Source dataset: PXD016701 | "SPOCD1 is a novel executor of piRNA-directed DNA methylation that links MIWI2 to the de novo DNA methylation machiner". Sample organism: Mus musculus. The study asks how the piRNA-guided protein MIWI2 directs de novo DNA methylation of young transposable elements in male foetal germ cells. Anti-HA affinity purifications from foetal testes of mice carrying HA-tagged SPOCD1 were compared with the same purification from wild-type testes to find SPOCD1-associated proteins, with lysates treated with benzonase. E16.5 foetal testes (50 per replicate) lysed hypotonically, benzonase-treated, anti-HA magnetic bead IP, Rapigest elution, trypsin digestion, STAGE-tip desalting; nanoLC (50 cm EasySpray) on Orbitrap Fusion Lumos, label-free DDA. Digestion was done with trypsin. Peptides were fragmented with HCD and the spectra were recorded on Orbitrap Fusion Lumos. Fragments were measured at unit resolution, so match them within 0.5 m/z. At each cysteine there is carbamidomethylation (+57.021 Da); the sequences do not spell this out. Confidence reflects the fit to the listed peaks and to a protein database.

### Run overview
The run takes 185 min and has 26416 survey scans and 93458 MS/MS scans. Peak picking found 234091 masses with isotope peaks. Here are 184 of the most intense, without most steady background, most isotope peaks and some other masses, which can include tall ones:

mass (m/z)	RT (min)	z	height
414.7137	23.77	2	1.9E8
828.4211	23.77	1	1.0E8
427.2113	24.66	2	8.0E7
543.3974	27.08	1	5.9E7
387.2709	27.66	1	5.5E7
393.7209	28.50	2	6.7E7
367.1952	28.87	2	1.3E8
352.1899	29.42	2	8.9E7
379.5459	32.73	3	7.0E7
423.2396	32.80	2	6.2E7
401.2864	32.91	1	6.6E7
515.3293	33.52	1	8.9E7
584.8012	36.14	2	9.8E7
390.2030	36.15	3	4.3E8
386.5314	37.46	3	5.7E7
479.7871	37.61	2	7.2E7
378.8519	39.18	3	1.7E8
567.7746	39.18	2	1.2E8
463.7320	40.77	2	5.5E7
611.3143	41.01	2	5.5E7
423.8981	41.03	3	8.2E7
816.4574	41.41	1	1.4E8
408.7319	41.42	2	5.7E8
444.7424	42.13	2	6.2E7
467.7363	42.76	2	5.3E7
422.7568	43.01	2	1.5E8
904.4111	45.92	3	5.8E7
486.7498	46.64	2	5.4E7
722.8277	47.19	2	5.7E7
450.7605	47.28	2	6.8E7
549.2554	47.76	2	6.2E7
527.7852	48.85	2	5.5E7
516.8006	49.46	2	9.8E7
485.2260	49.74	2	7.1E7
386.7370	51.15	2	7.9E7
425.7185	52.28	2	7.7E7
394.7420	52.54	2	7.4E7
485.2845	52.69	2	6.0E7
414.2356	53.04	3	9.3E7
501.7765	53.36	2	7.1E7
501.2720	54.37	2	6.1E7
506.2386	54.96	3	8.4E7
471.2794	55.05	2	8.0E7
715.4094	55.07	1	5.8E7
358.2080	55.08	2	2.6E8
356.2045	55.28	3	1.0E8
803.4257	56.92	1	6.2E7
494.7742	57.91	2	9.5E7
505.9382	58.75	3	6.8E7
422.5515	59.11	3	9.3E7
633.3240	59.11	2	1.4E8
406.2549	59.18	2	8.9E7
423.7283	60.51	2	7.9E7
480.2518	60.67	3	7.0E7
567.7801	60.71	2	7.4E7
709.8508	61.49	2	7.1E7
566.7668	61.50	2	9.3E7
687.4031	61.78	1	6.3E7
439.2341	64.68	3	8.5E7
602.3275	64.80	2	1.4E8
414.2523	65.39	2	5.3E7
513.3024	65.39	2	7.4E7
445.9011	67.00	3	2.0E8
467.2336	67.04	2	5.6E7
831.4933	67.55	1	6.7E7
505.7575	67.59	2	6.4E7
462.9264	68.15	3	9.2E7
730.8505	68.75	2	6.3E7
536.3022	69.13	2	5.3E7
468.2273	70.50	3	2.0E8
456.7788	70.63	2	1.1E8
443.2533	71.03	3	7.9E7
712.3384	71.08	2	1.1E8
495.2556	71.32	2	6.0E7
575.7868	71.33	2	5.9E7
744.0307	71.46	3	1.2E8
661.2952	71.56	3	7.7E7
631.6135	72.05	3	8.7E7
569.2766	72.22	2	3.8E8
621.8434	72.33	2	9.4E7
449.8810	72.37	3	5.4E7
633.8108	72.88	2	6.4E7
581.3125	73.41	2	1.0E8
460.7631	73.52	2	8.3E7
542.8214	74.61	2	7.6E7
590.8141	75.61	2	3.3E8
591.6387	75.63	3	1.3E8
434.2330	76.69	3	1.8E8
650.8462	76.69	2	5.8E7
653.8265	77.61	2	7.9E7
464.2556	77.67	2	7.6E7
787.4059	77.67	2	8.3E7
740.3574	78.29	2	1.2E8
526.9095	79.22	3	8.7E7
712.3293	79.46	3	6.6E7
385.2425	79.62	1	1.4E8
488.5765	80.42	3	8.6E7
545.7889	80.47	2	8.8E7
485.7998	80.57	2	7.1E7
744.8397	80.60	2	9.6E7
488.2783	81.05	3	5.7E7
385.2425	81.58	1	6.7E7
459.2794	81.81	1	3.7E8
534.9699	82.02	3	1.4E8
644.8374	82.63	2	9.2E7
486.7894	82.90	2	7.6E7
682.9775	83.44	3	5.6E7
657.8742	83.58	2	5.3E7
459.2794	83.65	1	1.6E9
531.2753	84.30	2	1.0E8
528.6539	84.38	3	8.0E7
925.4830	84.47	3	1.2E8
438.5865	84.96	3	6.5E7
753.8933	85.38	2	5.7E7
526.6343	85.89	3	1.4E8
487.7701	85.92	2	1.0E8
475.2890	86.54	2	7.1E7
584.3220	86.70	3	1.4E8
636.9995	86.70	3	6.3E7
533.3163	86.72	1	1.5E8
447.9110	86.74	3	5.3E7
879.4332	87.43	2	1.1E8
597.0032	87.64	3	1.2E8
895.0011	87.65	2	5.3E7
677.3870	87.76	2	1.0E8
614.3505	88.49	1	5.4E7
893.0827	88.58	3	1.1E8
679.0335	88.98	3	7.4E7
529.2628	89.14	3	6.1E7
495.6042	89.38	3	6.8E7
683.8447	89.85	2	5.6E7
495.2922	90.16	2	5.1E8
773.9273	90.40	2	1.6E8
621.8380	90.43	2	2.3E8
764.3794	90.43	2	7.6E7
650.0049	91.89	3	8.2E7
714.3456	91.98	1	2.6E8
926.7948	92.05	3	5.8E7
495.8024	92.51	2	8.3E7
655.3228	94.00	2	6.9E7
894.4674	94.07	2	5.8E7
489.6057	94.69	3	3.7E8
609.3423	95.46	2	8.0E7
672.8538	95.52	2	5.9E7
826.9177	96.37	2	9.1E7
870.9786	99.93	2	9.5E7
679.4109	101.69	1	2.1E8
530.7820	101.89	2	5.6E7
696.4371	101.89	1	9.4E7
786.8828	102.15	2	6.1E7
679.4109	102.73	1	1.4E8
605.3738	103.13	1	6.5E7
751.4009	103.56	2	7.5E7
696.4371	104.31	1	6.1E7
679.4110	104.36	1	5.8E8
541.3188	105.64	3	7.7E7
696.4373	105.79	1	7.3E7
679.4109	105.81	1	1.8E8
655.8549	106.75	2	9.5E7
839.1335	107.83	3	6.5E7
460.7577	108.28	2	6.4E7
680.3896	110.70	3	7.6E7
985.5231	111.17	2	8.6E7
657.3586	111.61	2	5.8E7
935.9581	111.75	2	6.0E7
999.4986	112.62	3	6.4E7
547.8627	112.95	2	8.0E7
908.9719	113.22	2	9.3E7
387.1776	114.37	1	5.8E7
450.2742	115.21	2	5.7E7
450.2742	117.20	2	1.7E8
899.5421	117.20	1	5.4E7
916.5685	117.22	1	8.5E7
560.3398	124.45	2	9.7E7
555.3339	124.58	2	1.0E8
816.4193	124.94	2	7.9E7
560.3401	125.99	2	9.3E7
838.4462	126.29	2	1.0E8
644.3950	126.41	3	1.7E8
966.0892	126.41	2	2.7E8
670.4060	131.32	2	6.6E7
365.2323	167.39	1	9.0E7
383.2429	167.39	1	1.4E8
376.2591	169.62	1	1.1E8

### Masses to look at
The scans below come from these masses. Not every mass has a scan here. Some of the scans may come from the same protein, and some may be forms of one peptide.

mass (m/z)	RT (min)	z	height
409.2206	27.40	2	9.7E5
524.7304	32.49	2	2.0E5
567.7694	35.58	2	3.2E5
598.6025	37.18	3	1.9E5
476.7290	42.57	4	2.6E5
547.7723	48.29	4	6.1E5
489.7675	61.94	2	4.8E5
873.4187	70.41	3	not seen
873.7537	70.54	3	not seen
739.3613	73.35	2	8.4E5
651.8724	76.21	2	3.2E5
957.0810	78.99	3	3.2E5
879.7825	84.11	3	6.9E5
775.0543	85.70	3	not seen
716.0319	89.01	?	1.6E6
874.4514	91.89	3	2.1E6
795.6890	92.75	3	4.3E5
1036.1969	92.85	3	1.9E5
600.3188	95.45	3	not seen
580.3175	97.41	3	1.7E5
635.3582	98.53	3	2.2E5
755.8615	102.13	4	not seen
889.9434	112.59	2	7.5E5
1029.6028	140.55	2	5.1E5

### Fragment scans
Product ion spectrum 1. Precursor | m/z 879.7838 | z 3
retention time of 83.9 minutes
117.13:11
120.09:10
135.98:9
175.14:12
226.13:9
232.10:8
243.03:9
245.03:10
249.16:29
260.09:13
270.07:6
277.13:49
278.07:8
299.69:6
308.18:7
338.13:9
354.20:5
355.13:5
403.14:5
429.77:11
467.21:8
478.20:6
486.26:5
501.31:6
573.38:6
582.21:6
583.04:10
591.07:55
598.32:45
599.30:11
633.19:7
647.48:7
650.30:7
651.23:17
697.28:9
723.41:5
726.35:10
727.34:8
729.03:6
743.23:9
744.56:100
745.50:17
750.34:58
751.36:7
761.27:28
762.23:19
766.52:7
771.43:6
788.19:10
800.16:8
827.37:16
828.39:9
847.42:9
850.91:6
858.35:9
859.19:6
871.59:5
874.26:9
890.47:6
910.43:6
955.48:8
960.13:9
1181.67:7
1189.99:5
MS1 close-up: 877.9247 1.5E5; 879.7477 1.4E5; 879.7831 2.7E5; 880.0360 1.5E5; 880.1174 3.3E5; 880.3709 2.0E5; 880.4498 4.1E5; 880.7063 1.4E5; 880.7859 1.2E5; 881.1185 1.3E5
Likeliest peptide: FELPM[+15.9949]GTTEQPPLPQQTQPPTKR (0.90)
Peak annotations: 120.09 -> F immonium, 175.14 -> y1, 249.16 -> a2, 277.13 -> b2, 299.69 -> y5 2+, 478.20 -> y8 2+, 501.31 -> y4, 591.07 -> y10 2+, 598.32 -> y5, 599.30 -> y5 isotope, 647.48 -> y11 2+, 726.35 -> y6, 744.56 -> y13 2+, 750.34 -> y20 3+, 827.37 -> y7, 828.39 -> y7 isotope, 955.48 -> y8

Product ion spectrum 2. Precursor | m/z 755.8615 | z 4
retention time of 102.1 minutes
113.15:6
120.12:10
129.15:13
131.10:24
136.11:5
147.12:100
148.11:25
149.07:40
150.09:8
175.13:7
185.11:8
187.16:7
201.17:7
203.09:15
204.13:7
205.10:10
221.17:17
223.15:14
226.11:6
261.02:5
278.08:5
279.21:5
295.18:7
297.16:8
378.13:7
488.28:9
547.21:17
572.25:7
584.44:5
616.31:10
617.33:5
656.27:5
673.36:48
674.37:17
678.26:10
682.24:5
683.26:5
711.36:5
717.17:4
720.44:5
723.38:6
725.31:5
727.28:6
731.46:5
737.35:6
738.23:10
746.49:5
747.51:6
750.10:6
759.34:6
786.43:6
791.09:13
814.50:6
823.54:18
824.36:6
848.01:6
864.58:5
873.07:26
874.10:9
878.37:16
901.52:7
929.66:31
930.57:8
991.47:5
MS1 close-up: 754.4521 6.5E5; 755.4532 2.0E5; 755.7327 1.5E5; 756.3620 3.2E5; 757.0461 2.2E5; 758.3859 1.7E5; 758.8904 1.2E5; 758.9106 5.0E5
Likeliest peptide: KQTEEDCEDPERQVLFDDIGQSLIR (0.99)
Peak annotations: 120.12 -> F immonium, 129.15 -> b2 2+, 175.13 -> y1, 488.28 -> y4, 616.31 -> y5 or b5, 673.36 -> y6, 674.37 -> y6 isotope, 731.46 -> b6, 759.34 -> b12 2+, 786.43 -> y7, 823.54 -> b13 2+, 873.07 -> b14 2+, 901.52 -> y8, 929.66 -> b15 2+

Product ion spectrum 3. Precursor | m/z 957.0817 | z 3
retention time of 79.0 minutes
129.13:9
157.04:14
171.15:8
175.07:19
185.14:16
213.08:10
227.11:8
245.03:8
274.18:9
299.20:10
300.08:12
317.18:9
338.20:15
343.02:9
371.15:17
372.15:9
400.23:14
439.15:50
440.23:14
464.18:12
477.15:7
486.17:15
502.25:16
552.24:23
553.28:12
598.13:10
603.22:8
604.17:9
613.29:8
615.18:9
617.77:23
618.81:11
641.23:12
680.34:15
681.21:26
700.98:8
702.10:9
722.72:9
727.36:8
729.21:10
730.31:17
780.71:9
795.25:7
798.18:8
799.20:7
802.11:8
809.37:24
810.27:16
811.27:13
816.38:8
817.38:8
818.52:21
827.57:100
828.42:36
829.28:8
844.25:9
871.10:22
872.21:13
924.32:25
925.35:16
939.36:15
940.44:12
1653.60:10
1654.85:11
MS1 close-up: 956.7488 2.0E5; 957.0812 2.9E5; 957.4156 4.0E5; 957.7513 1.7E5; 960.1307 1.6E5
Likeliest peptide: VAQTPDSSDGGLSPSGEDEDDEQLTYR selected as M+1 (0.90)
Peak annotations: 157.04 -> y1-H2O, 171.15 -> b2, 175.07 -> y1, 299.20 -> b3, 338.20 -> y2, 400.23 -> b4, 439.15 -> y3, 440.23 -> y3 isotope, 552.24 -> y4, 680.34 -> y5, 681.21 -> b7-H2O, 729.21 -> b16 2+, 809.37 -> y6, 810.27 -> y6 isotope, 818.52 -> y14-H2O 2+, 827.57 -> y14 2+, 871.10 -> y15 2+, 924.32 -> y7, 925.35 -> y7 isotope, 1653.60 -> y14

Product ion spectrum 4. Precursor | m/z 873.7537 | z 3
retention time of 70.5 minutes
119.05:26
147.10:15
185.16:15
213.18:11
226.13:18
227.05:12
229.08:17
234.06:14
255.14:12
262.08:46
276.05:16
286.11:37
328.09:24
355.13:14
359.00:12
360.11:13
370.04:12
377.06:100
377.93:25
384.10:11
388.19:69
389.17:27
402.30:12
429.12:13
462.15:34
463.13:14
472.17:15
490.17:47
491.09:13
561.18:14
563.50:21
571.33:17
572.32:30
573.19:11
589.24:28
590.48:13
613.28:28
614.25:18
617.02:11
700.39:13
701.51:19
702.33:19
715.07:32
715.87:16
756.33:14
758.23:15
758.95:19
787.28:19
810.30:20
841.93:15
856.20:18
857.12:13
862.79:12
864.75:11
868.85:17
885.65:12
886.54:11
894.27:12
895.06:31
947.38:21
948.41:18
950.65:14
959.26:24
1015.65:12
Likeliest peptide: TCDIVIEGSQSPTSPVCSSPKPGSK selected as M+1 (0.99)
Peak annotations: 147.10 -> y1, 234.06 -> y2 or a2, 262.08 -> b2, 377.06 -> b3, 377.93 -> b3 isotope, 388.19 -> y4, 462.15 -> a4, 472.17 -> b4-H2O, 490.17 -> b4, 491.09 -> b4 isotope, 572.32 -> y11 2+, 589.24 -> b5, 613.28 -> y6, 700.39 -> y7, 702.33 -> b6, 715.07 -> y14 2+, 787.28 -> y8 or b15 2+, 947.38 -> y9 or a9, 1015.65 -> y20 2+

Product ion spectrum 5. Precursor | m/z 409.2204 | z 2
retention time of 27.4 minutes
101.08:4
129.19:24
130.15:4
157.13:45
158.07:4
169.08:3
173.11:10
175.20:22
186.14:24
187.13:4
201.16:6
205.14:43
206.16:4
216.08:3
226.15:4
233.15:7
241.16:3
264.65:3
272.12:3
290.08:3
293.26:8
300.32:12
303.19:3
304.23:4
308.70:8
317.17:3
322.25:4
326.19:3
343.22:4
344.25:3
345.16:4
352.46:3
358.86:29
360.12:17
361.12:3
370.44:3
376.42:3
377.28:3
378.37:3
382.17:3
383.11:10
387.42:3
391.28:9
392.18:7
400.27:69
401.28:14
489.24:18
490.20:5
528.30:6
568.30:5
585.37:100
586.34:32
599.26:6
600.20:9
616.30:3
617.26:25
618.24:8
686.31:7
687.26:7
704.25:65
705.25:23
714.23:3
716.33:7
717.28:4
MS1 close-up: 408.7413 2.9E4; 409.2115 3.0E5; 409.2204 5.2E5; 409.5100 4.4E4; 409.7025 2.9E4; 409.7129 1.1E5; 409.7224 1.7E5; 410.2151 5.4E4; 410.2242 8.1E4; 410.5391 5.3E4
Likeliest peptide: no peptide assigned

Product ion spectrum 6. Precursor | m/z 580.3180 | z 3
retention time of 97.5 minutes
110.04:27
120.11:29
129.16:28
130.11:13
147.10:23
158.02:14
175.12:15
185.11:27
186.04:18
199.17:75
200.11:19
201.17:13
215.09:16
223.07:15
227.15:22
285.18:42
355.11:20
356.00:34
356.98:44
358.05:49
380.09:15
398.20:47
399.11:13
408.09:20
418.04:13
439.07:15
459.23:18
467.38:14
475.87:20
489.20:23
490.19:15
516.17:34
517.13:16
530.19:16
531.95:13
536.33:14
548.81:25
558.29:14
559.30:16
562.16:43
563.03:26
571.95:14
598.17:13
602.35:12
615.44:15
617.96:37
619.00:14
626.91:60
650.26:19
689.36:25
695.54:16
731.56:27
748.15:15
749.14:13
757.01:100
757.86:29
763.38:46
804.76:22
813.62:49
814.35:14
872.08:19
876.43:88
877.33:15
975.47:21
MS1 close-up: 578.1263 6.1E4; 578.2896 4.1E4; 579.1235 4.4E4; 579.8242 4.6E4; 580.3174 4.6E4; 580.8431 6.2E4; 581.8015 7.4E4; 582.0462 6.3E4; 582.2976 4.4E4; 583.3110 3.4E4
Likeliest peptide: LLFLHPNNTSLWQR (0.95)
Peak annotations: 110.04 -> H immonium, 120.11 -> F immonium, 175.12 -> y1, 199.17 -> a2, 227.15 -> b2, 285.18 -> y2-H2O, 489.20 -> y3, 558.29 -> y9 2+, 602.35 -> y4, 626.91 -> y10 2+, 689.36 -> y5, 757.01 -> y12 2+, 813.62 -> y13 2+

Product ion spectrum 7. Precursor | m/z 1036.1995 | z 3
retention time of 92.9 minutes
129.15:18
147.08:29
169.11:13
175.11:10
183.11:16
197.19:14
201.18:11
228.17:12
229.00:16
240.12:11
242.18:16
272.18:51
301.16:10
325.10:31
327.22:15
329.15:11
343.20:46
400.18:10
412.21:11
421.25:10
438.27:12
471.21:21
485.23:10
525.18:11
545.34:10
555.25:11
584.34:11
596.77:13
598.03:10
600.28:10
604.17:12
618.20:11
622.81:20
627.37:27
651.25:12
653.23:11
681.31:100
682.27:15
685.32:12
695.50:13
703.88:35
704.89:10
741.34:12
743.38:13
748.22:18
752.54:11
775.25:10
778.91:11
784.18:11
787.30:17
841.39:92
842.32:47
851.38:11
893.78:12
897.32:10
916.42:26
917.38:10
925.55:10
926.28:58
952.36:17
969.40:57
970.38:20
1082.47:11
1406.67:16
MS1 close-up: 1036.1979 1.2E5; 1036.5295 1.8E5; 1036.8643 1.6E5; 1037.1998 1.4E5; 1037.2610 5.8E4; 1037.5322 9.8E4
Likeliest peptide: KVVSNVCEGGVDLQQSPVQLQCPLQAPR (0.99)
Peak annotations: 175.11 -> y1, 228.17 -> b2, 272.18 -> y2, 325.10 -> y3-H2O, 327.22 -> b3, 343.20 -> y3, 421.25 -> y7 2+, 471.21 -> y4, 485.23 -> y8 2+, 584.34 -> y5, 622.81 -> b12 2+, 627.37 -> b6, 681.31 -> y6, 682.27 -> y6 isotope, 703.88 -> y12 2+, 743.38 -> b14 2+, 787.30 -> b7, 841.39 -> y7, 842.32 -> y7 isotope, 851.38 -> b16 2+, 916.42 -> b8, 917.38 -> b8 isotope, 969.40 -> y8, 970.38 -> y8 isotope, 1082.47 -> y9, 1406.67 -> y12

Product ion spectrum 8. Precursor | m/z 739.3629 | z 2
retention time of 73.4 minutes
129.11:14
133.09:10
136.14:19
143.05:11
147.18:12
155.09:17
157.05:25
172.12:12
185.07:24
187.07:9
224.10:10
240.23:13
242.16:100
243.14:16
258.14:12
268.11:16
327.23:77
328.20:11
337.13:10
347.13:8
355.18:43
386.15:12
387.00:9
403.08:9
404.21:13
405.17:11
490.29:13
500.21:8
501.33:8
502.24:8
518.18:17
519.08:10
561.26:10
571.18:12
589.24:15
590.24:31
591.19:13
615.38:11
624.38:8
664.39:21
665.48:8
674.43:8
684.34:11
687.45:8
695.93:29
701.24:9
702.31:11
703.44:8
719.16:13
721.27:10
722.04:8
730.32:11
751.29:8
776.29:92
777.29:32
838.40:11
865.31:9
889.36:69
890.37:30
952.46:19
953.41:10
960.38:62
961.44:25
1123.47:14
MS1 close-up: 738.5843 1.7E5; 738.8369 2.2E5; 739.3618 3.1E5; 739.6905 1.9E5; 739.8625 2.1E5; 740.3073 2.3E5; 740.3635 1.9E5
Likeliest peptide: SPGIYALGEGEQEK (0.99)
Peak annotations: 129.11 -> y1-H2O, 136.14 -> Y immonium, 147.18 -> y1, 157.05 -> a2, 185.07 -> b2, 224.10 -> b3-H2O, 242.16 -> b3, 327.23 -> a4, 337.13 -> b4-H2O, 355.18 -> b4, 386.15 -> y3-H2O, 404.21 -> y3, 490.29 -> a5, 500.21 -> b5-H2O, 518.18 -> b5, 561.26 -> a6, 571.18 -> b6-H2O, 589.24 -> b6, 590.24 -> y5, 591.19 -> y5 isotope, 674.43 -> a7, 684.34 -> b7-H2O, 695.93 -> y13 2+, 701.24 -> y6-H2O, 702.31 -> b7, 719.16 -> y6, 730.32 -> parent-H2O 2+, 776.29 -> y7, 777.29 -> y7 isotope, 889.36 -> y8, 890.37 -> y8 isotope, 960.38 -> y9, 961.44 -> y9 isotope, 1123.47 -> y10

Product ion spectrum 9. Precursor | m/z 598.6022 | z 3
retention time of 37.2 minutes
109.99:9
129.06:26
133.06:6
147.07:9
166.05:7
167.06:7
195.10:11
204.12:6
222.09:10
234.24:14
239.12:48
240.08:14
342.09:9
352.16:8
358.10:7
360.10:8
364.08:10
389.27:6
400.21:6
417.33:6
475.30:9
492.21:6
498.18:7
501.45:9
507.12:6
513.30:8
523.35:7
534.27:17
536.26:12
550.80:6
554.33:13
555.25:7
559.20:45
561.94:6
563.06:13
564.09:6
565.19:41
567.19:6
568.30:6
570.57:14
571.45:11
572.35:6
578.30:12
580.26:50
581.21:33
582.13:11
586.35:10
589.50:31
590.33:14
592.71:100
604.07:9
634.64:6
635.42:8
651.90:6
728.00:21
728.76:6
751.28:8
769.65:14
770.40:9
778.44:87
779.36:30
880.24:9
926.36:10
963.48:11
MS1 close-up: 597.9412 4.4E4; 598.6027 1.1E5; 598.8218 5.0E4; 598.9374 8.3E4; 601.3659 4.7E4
Likeliest peptide: THTGEKPYECVQCGK (0.95)
Peak annotations: 109.99 -> H immonium, 129.06 -> y1-H2O, 147.07 -> y1, 204.12 -> y2, 239.12 -> b2, 364.08 -> y3, 475.30 -> y4-NH3, 492.21 -> y4, 498.18 -> a5, 565.19 -> y14 3+, 570.57 -> y9 2+, 592.71 -> parent-H2O 3+, 651.90 -> b11 2+, 728.00 -> y12 2+, 778.44 -> y13 2+, 880.24 -> y7

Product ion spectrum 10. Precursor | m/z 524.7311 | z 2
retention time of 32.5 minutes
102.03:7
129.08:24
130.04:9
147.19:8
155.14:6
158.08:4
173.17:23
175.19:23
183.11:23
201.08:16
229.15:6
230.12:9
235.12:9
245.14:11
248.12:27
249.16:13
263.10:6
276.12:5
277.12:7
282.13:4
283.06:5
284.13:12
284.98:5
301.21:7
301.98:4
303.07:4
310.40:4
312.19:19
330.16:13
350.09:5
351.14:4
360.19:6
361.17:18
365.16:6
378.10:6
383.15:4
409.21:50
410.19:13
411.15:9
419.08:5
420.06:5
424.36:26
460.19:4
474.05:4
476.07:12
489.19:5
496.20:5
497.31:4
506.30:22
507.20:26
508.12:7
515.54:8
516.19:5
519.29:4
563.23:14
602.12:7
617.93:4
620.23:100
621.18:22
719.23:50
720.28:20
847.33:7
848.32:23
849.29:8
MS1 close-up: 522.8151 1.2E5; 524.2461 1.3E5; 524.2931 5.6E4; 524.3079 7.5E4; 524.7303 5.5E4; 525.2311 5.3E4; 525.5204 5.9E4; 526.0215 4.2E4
Likeliest peptide: EAEVGSDGER (0.99)
Peak annotations: 102.03 -> a1, 158.08 -> y1-NH3, 173.17 -> a2, 175.19 -> y1, 183.11 -> b2-H2O, 201.08 -> b2, 282.13 -> y5 2+, 312.19 -> b3-H2O, 330.16 -> b3, 360.19 -> y7 2+, 361.17 -> y3, 460.19 -> y9 2+, 476.07 -> y4, 563.23 -> y5, 620.23 -> y6, 621.18 -> y6 isotope, 719.23 -> y7, 720.28 -> y7 isotope, 848.32 -> y8, 849.29 -> y8 isotope

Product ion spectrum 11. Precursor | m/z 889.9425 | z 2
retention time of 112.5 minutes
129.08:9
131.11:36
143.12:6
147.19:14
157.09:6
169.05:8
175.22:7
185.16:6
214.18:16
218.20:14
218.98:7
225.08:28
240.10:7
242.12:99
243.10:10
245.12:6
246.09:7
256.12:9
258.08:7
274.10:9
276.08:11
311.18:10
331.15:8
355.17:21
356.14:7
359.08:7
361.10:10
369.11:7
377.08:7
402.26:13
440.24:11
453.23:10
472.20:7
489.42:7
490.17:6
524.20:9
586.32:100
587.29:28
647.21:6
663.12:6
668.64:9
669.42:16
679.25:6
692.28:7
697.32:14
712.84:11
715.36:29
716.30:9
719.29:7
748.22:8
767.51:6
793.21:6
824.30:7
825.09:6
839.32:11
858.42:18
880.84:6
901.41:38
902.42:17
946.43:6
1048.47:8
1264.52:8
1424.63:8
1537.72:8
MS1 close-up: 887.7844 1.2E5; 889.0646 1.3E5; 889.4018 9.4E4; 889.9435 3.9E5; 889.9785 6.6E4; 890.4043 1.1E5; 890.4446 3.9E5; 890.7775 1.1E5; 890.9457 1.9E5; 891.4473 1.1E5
Likeliest peptide: LQLCSEFWEPSALAK (0.99)
Peak annotations: 129.08 -> y1-H2O, 147.19 -> y1, 214.18 -> a2, 218.20 -> y2, 225.08 -> b2-NH3, 242.12 -> b2, 331.15 -> y3, 355.17 -> b3, 356.14 -> b3 isotope, 402.26 -> y4, 472.20 -> y5-NH3, 489.42 -> y5, 586.32 -> y6, 587.29 -> y6 isotope, 697.32 -> y7-H2O, 712.84 -> y12 2+, 715.36 -> y7, 716.30 -> y7 isotope, 880.84 -> parent-H2O 2+, 901.41 -> y8, 902.42 -> y8 isotope, 1048.47 -> y9, 1264.52 -> y11, 1424.63 -> y12, 1537.72 -> y13

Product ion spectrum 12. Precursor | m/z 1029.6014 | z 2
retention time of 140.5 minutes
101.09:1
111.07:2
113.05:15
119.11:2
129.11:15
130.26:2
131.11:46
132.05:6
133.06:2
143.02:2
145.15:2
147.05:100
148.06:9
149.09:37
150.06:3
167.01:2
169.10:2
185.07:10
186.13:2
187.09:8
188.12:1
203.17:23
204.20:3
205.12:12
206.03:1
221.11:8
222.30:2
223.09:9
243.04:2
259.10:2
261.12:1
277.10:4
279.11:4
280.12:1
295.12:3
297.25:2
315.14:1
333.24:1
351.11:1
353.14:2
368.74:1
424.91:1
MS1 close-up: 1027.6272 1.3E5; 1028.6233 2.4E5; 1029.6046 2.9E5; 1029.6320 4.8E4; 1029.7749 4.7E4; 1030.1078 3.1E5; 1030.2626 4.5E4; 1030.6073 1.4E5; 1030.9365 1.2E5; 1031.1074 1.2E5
Likeliest peptide: unknown

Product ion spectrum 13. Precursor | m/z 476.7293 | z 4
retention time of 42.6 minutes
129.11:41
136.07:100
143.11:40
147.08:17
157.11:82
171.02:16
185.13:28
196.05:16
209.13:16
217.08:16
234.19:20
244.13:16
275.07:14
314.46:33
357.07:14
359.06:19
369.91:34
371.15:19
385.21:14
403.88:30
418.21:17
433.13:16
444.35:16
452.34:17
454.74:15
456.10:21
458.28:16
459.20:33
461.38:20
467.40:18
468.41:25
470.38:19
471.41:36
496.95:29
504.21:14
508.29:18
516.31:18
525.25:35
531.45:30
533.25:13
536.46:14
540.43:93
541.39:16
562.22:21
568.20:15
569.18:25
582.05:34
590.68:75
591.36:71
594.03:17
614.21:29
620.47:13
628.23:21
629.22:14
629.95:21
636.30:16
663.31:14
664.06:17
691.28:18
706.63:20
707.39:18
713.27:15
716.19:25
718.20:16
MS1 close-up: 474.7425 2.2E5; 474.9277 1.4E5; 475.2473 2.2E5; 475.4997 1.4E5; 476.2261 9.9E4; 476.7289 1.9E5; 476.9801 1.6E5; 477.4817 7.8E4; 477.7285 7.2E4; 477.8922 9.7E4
Likeliest peptide: AIECSYTSADGLKHHSK (0.99)
Peak annotations: 129.11 -> y1-H2O, 136.07 -> Y immonium, 147.08 -> y1, 157.11 -> a2, 185.13 -> b2, 234.19 -> y2, 461.38 -> y8 2+, 496.95 -> y9 2+, 508.29 -> y4, 540.43 -> y10 2+, 590.68 -> y11 2+, 636.30 -> y5, 716.19 -> y13 2+

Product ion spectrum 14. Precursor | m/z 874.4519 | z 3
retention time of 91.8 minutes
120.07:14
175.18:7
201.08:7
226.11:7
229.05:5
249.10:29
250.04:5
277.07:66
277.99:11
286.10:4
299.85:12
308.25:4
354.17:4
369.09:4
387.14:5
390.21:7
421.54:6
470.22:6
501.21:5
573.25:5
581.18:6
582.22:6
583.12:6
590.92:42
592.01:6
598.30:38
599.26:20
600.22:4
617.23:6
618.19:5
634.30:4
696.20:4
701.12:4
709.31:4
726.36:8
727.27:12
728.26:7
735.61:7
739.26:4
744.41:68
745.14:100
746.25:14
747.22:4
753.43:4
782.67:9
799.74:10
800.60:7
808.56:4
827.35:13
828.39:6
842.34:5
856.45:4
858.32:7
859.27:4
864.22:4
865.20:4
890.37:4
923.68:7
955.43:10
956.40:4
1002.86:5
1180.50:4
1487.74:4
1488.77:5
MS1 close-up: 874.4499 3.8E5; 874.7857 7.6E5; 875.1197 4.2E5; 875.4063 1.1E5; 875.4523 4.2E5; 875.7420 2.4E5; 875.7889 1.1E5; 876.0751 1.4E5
Relative to scan 1, this peptide measures about 16.00 Da lighter. Recurring here: scan 1's y4, y5, y5 2+, y6, y7, y8, y10 2+ and y13 2+.
Likeliest peptide: FELPMGTTEQPPLPQQTQPPTKR (0.99)
Peak annotations: 120.07 -> F immonium, 175.18 -> y1, 249.10 -> a2, 277.07 -> b2, 286.10 -> y2-NH3, 299.85 -> y5 2+, 387.14 -> y3-NH3, 390.21 -> b3, 501.21 -> y4, 590.92 -> y10 2+, 598.30 -> y5, 599.26 -> y5 isotope, 709.31 -> y6-NH3, 726.36 -> y6, 744.41 -> y13 2+, 782.67 -> y21 3+, 799.74 -> y14-H2O 2+ or y14-NH3 2+, 808.56 -> y14 2+, 827.35 -> y7, 828.39 -> y7 isotope, 923.68 -> y16 2+, 955.43 -> y8, 956.40 -> y8 isotope, 1180.50 -> y10, 1487.74 -> y13

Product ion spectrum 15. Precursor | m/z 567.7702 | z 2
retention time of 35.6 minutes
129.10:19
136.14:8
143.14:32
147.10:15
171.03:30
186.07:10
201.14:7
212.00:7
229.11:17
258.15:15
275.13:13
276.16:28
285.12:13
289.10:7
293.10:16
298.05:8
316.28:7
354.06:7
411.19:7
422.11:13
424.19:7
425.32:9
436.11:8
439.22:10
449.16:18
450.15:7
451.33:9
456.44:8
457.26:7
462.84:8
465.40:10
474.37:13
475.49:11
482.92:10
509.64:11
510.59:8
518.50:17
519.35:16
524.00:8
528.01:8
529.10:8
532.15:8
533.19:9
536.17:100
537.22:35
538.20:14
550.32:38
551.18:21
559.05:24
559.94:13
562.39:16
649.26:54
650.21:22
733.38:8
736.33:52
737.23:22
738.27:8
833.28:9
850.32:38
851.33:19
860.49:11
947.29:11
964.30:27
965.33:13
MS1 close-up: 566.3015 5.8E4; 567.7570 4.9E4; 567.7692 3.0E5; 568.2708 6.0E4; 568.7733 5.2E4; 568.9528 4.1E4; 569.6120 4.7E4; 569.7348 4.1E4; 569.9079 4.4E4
Likeliest peptide: VANNSISCNR (0.99)
Peak annotations: 143.14 -> a2, 171.03 -> b2, 285.12 -> b3, 289.10 -> y2, 316.28 -> y5-H2O 2+, 449.16 -> y3, 450.15 -> y3 isotope, 482.92 -> y8 2+, 536.17 -> y4, 537.22 -> y4 isotope, 649.26 -> y5, 650.21 -> y5 isotope, 736.33 -> y6, 737.23 -> y6 isotope, 833.28 -> y7-NH3, 850.32 -> y7, 851.33 -> y7 isotope, 964.30 -> y8, 965.33 -> y8 isotope

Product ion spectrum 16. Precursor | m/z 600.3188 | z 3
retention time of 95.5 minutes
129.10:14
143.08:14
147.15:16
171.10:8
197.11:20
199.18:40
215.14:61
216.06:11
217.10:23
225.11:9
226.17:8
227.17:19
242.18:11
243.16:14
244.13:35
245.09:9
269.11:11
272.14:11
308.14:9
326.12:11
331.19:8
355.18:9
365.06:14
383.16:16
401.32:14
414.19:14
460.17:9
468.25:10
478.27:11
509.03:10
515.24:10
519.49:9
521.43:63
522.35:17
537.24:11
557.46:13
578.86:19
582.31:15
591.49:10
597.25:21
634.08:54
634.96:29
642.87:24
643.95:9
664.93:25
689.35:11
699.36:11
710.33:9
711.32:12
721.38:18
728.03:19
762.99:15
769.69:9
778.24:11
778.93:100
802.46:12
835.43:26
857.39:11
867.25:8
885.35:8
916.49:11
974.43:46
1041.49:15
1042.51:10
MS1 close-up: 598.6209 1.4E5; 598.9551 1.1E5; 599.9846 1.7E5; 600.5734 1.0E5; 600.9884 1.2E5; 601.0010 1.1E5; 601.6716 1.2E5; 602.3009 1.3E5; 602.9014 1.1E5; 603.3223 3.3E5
Likeliest peptide: ARMIYEDYISILSPK (0.90); else EITGIQDPSFLHEALK selected as M+1 (0.05)
Another sequence also explains some of the peaks.
Peak annotations (best match): 129.10 -> y1-H2O, 147.15 -> y1, 244.13 -> y2, 331.19 -> y3, 521.43 -> b8 2+, 557.46 -> y5

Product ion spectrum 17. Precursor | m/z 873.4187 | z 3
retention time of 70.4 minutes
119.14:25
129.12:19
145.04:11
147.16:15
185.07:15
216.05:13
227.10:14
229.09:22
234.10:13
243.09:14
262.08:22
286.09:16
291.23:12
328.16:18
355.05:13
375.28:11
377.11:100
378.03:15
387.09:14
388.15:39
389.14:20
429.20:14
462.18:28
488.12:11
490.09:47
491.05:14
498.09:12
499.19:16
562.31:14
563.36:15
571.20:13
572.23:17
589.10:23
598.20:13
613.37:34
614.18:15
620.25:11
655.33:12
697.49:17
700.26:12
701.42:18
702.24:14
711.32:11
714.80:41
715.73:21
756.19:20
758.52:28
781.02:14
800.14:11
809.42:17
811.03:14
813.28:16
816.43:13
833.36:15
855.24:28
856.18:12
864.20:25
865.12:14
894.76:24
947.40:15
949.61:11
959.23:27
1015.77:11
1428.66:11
Likeliest peptide: TCDIVIEGSQSPTSPVCSSPKPGSK (0.99)
Peak annotations: 129.12 -> y1-H2O, 147.16 -> y1, 234.10 -> y2, 262.08 -> b2, 291.23 -> y3, 377.11 -> b3, 378.03 -> b3 isotope, 388.15 -> y4, 462.18 -> a4, 490.09 -> b4, 491.05 -> b4 isotope, 571.20 -> b5-H2O, 589.10 -> b5, 613.37 -> y6, 614.18 -> y6 isotope, 700.26 -> y7, 714.80 -> y14 2+, 758.52 -> y15 2+, 813.28 -> b7-H2O or y16-H2O 2+, 947.40 -> y9, 959.23 -> y19 2+, 1015.77 -> y20 2+, 1428.66 -> y14

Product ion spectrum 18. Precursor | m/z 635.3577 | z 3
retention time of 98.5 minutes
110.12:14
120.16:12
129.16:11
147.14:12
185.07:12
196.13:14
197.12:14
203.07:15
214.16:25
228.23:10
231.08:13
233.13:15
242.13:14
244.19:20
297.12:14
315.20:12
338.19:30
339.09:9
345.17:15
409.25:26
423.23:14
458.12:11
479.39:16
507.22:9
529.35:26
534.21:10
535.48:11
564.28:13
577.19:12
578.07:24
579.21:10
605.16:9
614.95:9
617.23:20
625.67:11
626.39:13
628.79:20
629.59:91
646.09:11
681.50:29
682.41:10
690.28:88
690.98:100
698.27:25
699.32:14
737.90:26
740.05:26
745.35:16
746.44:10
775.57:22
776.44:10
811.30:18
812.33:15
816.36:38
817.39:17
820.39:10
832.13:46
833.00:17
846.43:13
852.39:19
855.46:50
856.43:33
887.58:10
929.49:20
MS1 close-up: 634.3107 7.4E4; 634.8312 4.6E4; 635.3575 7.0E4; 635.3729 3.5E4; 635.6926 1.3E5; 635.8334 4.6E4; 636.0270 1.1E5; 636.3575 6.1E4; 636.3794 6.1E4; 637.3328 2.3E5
Likeliest peptide: QILAVPESHLASELQLR (0.99)
Peak annotations: 110.12 -> H immonium, 214.16 -> a2, 242.13 -> b2, 338.19 -> b3-NH3, 507.22 -> b5-H2O, 529.35 -> y4, 577.19 -> y10 2+, 629.59 -> parent-H2O 3+, 690.28 -> y12 2+, 740.05 -> y13 2+, 745.35 -> y6, 746.44 -> y6 isotope, 775.57 -> y14 2+, 816.36 -> y7, 817.39 -> y7 isotope, 832.13 -> y15 2+, 929.49 -> y8

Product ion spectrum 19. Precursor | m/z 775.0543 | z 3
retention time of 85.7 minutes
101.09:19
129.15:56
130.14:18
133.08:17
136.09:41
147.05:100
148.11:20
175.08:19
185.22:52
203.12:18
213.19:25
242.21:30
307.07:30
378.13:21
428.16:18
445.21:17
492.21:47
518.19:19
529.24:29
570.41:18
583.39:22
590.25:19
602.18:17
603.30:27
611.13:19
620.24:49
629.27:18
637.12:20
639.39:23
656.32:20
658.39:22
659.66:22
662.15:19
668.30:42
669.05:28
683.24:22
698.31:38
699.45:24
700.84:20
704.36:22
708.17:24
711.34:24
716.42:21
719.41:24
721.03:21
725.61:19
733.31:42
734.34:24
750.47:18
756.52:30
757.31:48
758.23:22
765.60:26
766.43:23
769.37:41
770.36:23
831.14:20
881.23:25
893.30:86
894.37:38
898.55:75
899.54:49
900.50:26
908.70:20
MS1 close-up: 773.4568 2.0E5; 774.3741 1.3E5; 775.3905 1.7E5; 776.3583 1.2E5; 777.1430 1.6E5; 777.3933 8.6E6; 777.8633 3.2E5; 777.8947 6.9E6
Likeliest peptide: IKVSQAAAELQQYCIQNACK (0.99)
Peak annotations: 129.15 -> y1-H2O, 136.09 -> Y immonium, 147.05 -> y1, 242.21 -> b2, 307.07 -> y2, 378.13 -> y3, 428.16 -> b4, 492.21 -> y4, 570.41 -> b11 2+, 602.18 -> y5-H2O, 620.24 -> y5, 698.31 -> b7, 733.31 -> y6, 734.34 -> y6 isotope, 769.37 -> b8, 770.36 -> b8 isotope, 893.30 -> y7, 894.37 -> y7 isotope, 898.55 -> b9, 899.54 -> b9 isotope

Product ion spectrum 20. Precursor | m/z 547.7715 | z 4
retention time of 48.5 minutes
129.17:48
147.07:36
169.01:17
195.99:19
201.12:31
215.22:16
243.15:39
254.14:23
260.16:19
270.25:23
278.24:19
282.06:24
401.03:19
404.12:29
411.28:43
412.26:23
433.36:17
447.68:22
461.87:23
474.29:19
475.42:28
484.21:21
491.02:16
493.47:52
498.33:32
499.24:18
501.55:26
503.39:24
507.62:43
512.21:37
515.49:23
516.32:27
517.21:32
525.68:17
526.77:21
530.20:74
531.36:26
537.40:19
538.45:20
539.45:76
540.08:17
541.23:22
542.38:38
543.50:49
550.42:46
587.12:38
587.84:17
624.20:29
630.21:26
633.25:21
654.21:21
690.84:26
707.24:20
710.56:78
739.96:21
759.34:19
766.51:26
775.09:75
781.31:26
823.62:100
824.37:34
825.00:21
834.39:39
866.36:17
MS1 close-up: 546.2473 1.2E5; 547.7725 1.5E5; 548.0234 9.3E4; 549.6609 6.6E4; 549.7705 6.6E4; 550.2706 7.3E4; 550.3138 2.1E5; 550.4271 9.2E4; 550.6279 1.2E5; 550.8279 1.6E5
Likeliest peptide: unassigned

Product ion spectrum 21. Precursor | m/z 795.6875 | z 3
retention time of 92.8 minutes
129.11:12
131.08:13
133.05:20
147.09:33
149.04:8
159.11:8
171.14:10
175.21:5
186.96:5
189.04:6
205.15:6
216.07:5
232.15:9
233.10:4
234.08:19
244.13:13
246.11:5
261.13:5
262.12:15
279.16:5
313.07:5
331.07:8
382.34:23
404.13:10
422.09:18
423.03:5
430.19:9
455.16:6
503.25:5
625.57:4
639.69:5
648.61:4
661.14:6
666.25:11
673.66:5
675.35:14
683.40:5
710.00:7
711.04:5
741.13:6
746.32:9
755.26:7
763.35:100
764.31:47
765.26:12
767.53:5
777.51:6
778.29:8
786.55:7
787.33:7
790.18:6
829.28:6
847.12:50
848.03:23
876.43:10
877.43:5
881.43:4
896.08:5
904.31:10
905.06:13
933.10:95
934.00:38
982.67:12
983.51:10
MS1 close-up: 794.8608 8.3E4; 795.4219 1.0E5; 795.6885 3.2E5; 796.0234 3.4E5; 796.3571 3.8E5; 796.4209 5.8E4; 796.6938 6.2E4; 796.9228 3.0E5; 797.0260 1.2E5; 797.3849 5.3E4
Likeliest peptide: CTCVGN[+0.9840]GRGEWACIPYSQLR (0.99)
Peak annotations: 133.05 -> a1, 159.11 -> W immonium, 175.21 -> y1, 234.08 -> a2, 244.13 -> b2-H2O, 262.12 -> b2, 382.34 -> y6 2+, 404.13 -> b3-H2O, 422.09 -> b3, 423.03 -> b3 isotope, 503.25 -> y4, 639.69 -> b11 2+, 666.25 -> y5 or b12-H2O 2+, 675.35 -> b12 2+, 746.32 -> y6-NH3 or b13-H2O 2+, 755.26 -> b13 2+, 763.35 -> y6, 764.31 -> y6 isotope, 847.12 -> y14 2+, 876.43 -> y7, 877.43 -> y7 isotope, 904.31 -> y15 2+, 933.10 -> y16 2+, 982.67 -> y17 2+

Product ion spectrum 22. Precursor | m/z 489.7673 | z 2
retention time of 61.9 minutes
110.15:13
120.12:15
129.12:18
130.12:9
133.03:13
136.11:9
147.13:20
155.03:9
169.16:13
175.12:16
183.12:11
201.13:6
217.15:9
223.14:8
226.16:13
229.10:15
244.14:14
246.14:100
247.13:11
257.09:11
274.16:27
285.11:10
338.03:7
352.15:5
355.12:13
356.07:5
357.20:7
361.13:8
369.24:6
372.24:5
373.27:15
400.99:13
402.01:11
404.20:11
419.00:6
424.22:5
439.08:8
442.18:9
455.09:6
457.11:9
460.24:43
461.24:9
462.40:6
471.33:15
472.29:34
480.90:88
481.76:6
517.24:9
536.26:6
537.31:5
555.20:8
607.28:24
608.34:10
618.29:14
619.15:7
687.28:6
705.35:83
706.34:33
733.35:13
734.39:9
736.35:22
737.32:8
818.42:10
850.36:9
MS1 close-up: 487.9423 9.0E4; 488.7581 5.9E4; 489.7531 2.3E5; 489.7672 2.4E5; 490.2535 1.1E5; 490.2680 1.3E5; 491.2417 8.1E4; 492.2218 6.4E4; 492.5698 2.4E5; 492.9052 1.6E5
Likeliest peptide: CLSTLSAVK (0.99)
Peak annotations: 129.12 -> y1-H2O, 133.03 -> a1, 147.13 -> y1, 229.10 -> y2-NH3, 246.14 -> y2 or a2, 274.16 -> b2, 361.13 -> b3, 404.20 -> y4, 480.90 -> parent-H2O 2+, 517.24 -> y5, 618.29 -> y6, 619.15 -> y6 isotope, 687.28 -> y7-H2O, 705.35 -> y7, 706.34 -> y7 isotope, 733.35 -> b7, 818.42 -> y8

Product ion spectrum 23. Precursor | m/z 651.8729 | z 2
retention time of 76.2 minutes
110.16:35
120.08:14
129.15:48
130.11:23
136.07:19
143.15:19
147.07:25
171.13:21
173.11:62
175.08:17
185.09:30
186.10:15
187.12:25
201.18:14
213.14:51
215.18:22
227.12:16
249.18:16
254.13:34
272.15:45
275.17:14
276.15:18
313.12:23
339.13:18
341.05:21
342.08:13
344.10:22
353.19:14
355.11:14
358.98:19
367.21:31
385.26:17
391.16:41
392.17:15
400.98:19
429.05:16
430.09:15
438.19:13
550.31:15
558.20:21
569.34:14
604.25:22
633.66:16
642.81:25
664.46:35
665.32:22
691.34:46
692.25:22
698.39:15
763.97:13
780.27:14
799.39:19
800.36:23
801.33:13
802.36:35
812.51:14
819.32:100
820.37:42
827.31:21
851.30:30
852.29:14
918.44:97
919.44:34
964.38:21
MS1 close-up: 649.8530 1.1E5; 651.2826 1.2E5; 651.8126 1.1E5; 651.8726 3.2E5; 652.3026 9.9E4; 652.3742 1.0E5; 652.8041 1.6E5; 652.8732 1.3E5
Likeliest peptide: GITIVQSSQLTR (0.99)
Peak annotations: 143.15 -> a2, 171.13 -> b2, 175.08 -> y1, 254.13 -> b3-H2O, 272.15 -> b3, 276.15 -> y2, 367.21 -> b4-H2O, 385.26 -> b4, 604.25 -> y5, 642.81 -> parent-H2O 2+, 691.34 -> y6, 692.25 -> y6 isotope, 819.32 -> y7, 820.37 -> y7 isotope, 918.44 -> y8, 919.44 -> y8 isotope

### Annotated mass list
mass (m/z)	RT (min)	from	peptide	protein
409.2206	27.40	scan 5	unknown	-
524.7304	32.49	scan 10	EAEVGSDGER	Fbxo10
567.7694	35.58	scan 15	VANNSISCNR	Fbxo10
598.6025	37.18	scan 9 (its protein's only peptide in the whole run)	THTGEKPYECVQCGK	Znf436 (rests on one peptide)
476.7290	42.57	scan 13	AIECSYTSADGLKHHSK	Dhcr7
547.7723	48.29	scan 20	unknown	-
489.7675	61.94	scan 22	CLSTLSAVK	Nrde2
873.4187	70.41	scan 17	TCDIVIEGSQSPTSPVCSSPKPGSK	Fbxo10
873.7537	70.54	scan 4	TCDIVIEGSQSPTSPVCSSPKPGSK selected as M+1	Fbxo10
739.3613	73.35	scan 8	SPGIYALGEGEQEK	Nrde2
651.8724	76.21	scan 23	GITIVQSSQLTR	Fbxo10
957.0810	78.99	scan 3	VAQTPDSSDGGLSPSGEDEDDEQLTYR selected as M+1	Fbxo10
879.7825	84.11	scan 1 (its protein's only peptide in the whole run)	FELPM[+15.9949]GTTEQPPLPQQTQPPTKR	Cpsf4 (rests on one peptide)
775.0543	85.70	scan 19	IKVSQAAAELQQYCIQNACK	Gng10
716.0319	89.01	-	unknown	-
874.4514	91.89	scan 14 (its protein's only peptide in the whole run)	FELPMGTTEQPPLPQQTQPPTKR	Cpsf4 (rests on one peptide)
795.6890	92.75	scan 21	CTCVGN[+0.9840]GRGEWACIPYSQLR	Fn1
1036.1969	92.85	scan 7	KVVSNVCEGGVDLQQSPVQLQCPLQAPR	Sorcs2
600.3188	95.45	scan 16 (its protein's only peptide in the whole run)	ARMIYEDYISILSPK	Rgs17 (rests on one peptide)
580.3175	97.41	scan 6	LLFLHPNNTSLWQR	Nrde2
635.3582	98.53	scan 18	QILAVPESHLASELQLR	Marf1
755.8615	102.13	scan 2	KQTEEDCEDPERQVLFDDIGQSLIR	Nrde2
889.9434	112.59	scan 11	LQLCSEFWEPSALAK	Nrde2
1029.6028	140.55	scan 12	unknown	-

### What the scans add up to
- Scans 2, 6, 8, 11 and 22: 5 peptides of Nuclear exosome regulator NRDE2 (Nrde2, Q80XC6). These scans cover residues 350-363, 397-411, 416-429, 453-461 and 611-635 of its 1172 residues.
- Scans 3, 4, 10, 15, 17 and 23: 5 peptides of F-box only protein 10 (Fbxo10, Q7TQF2). These scans cover residues 308-369 and 753-774 of its 950 residues.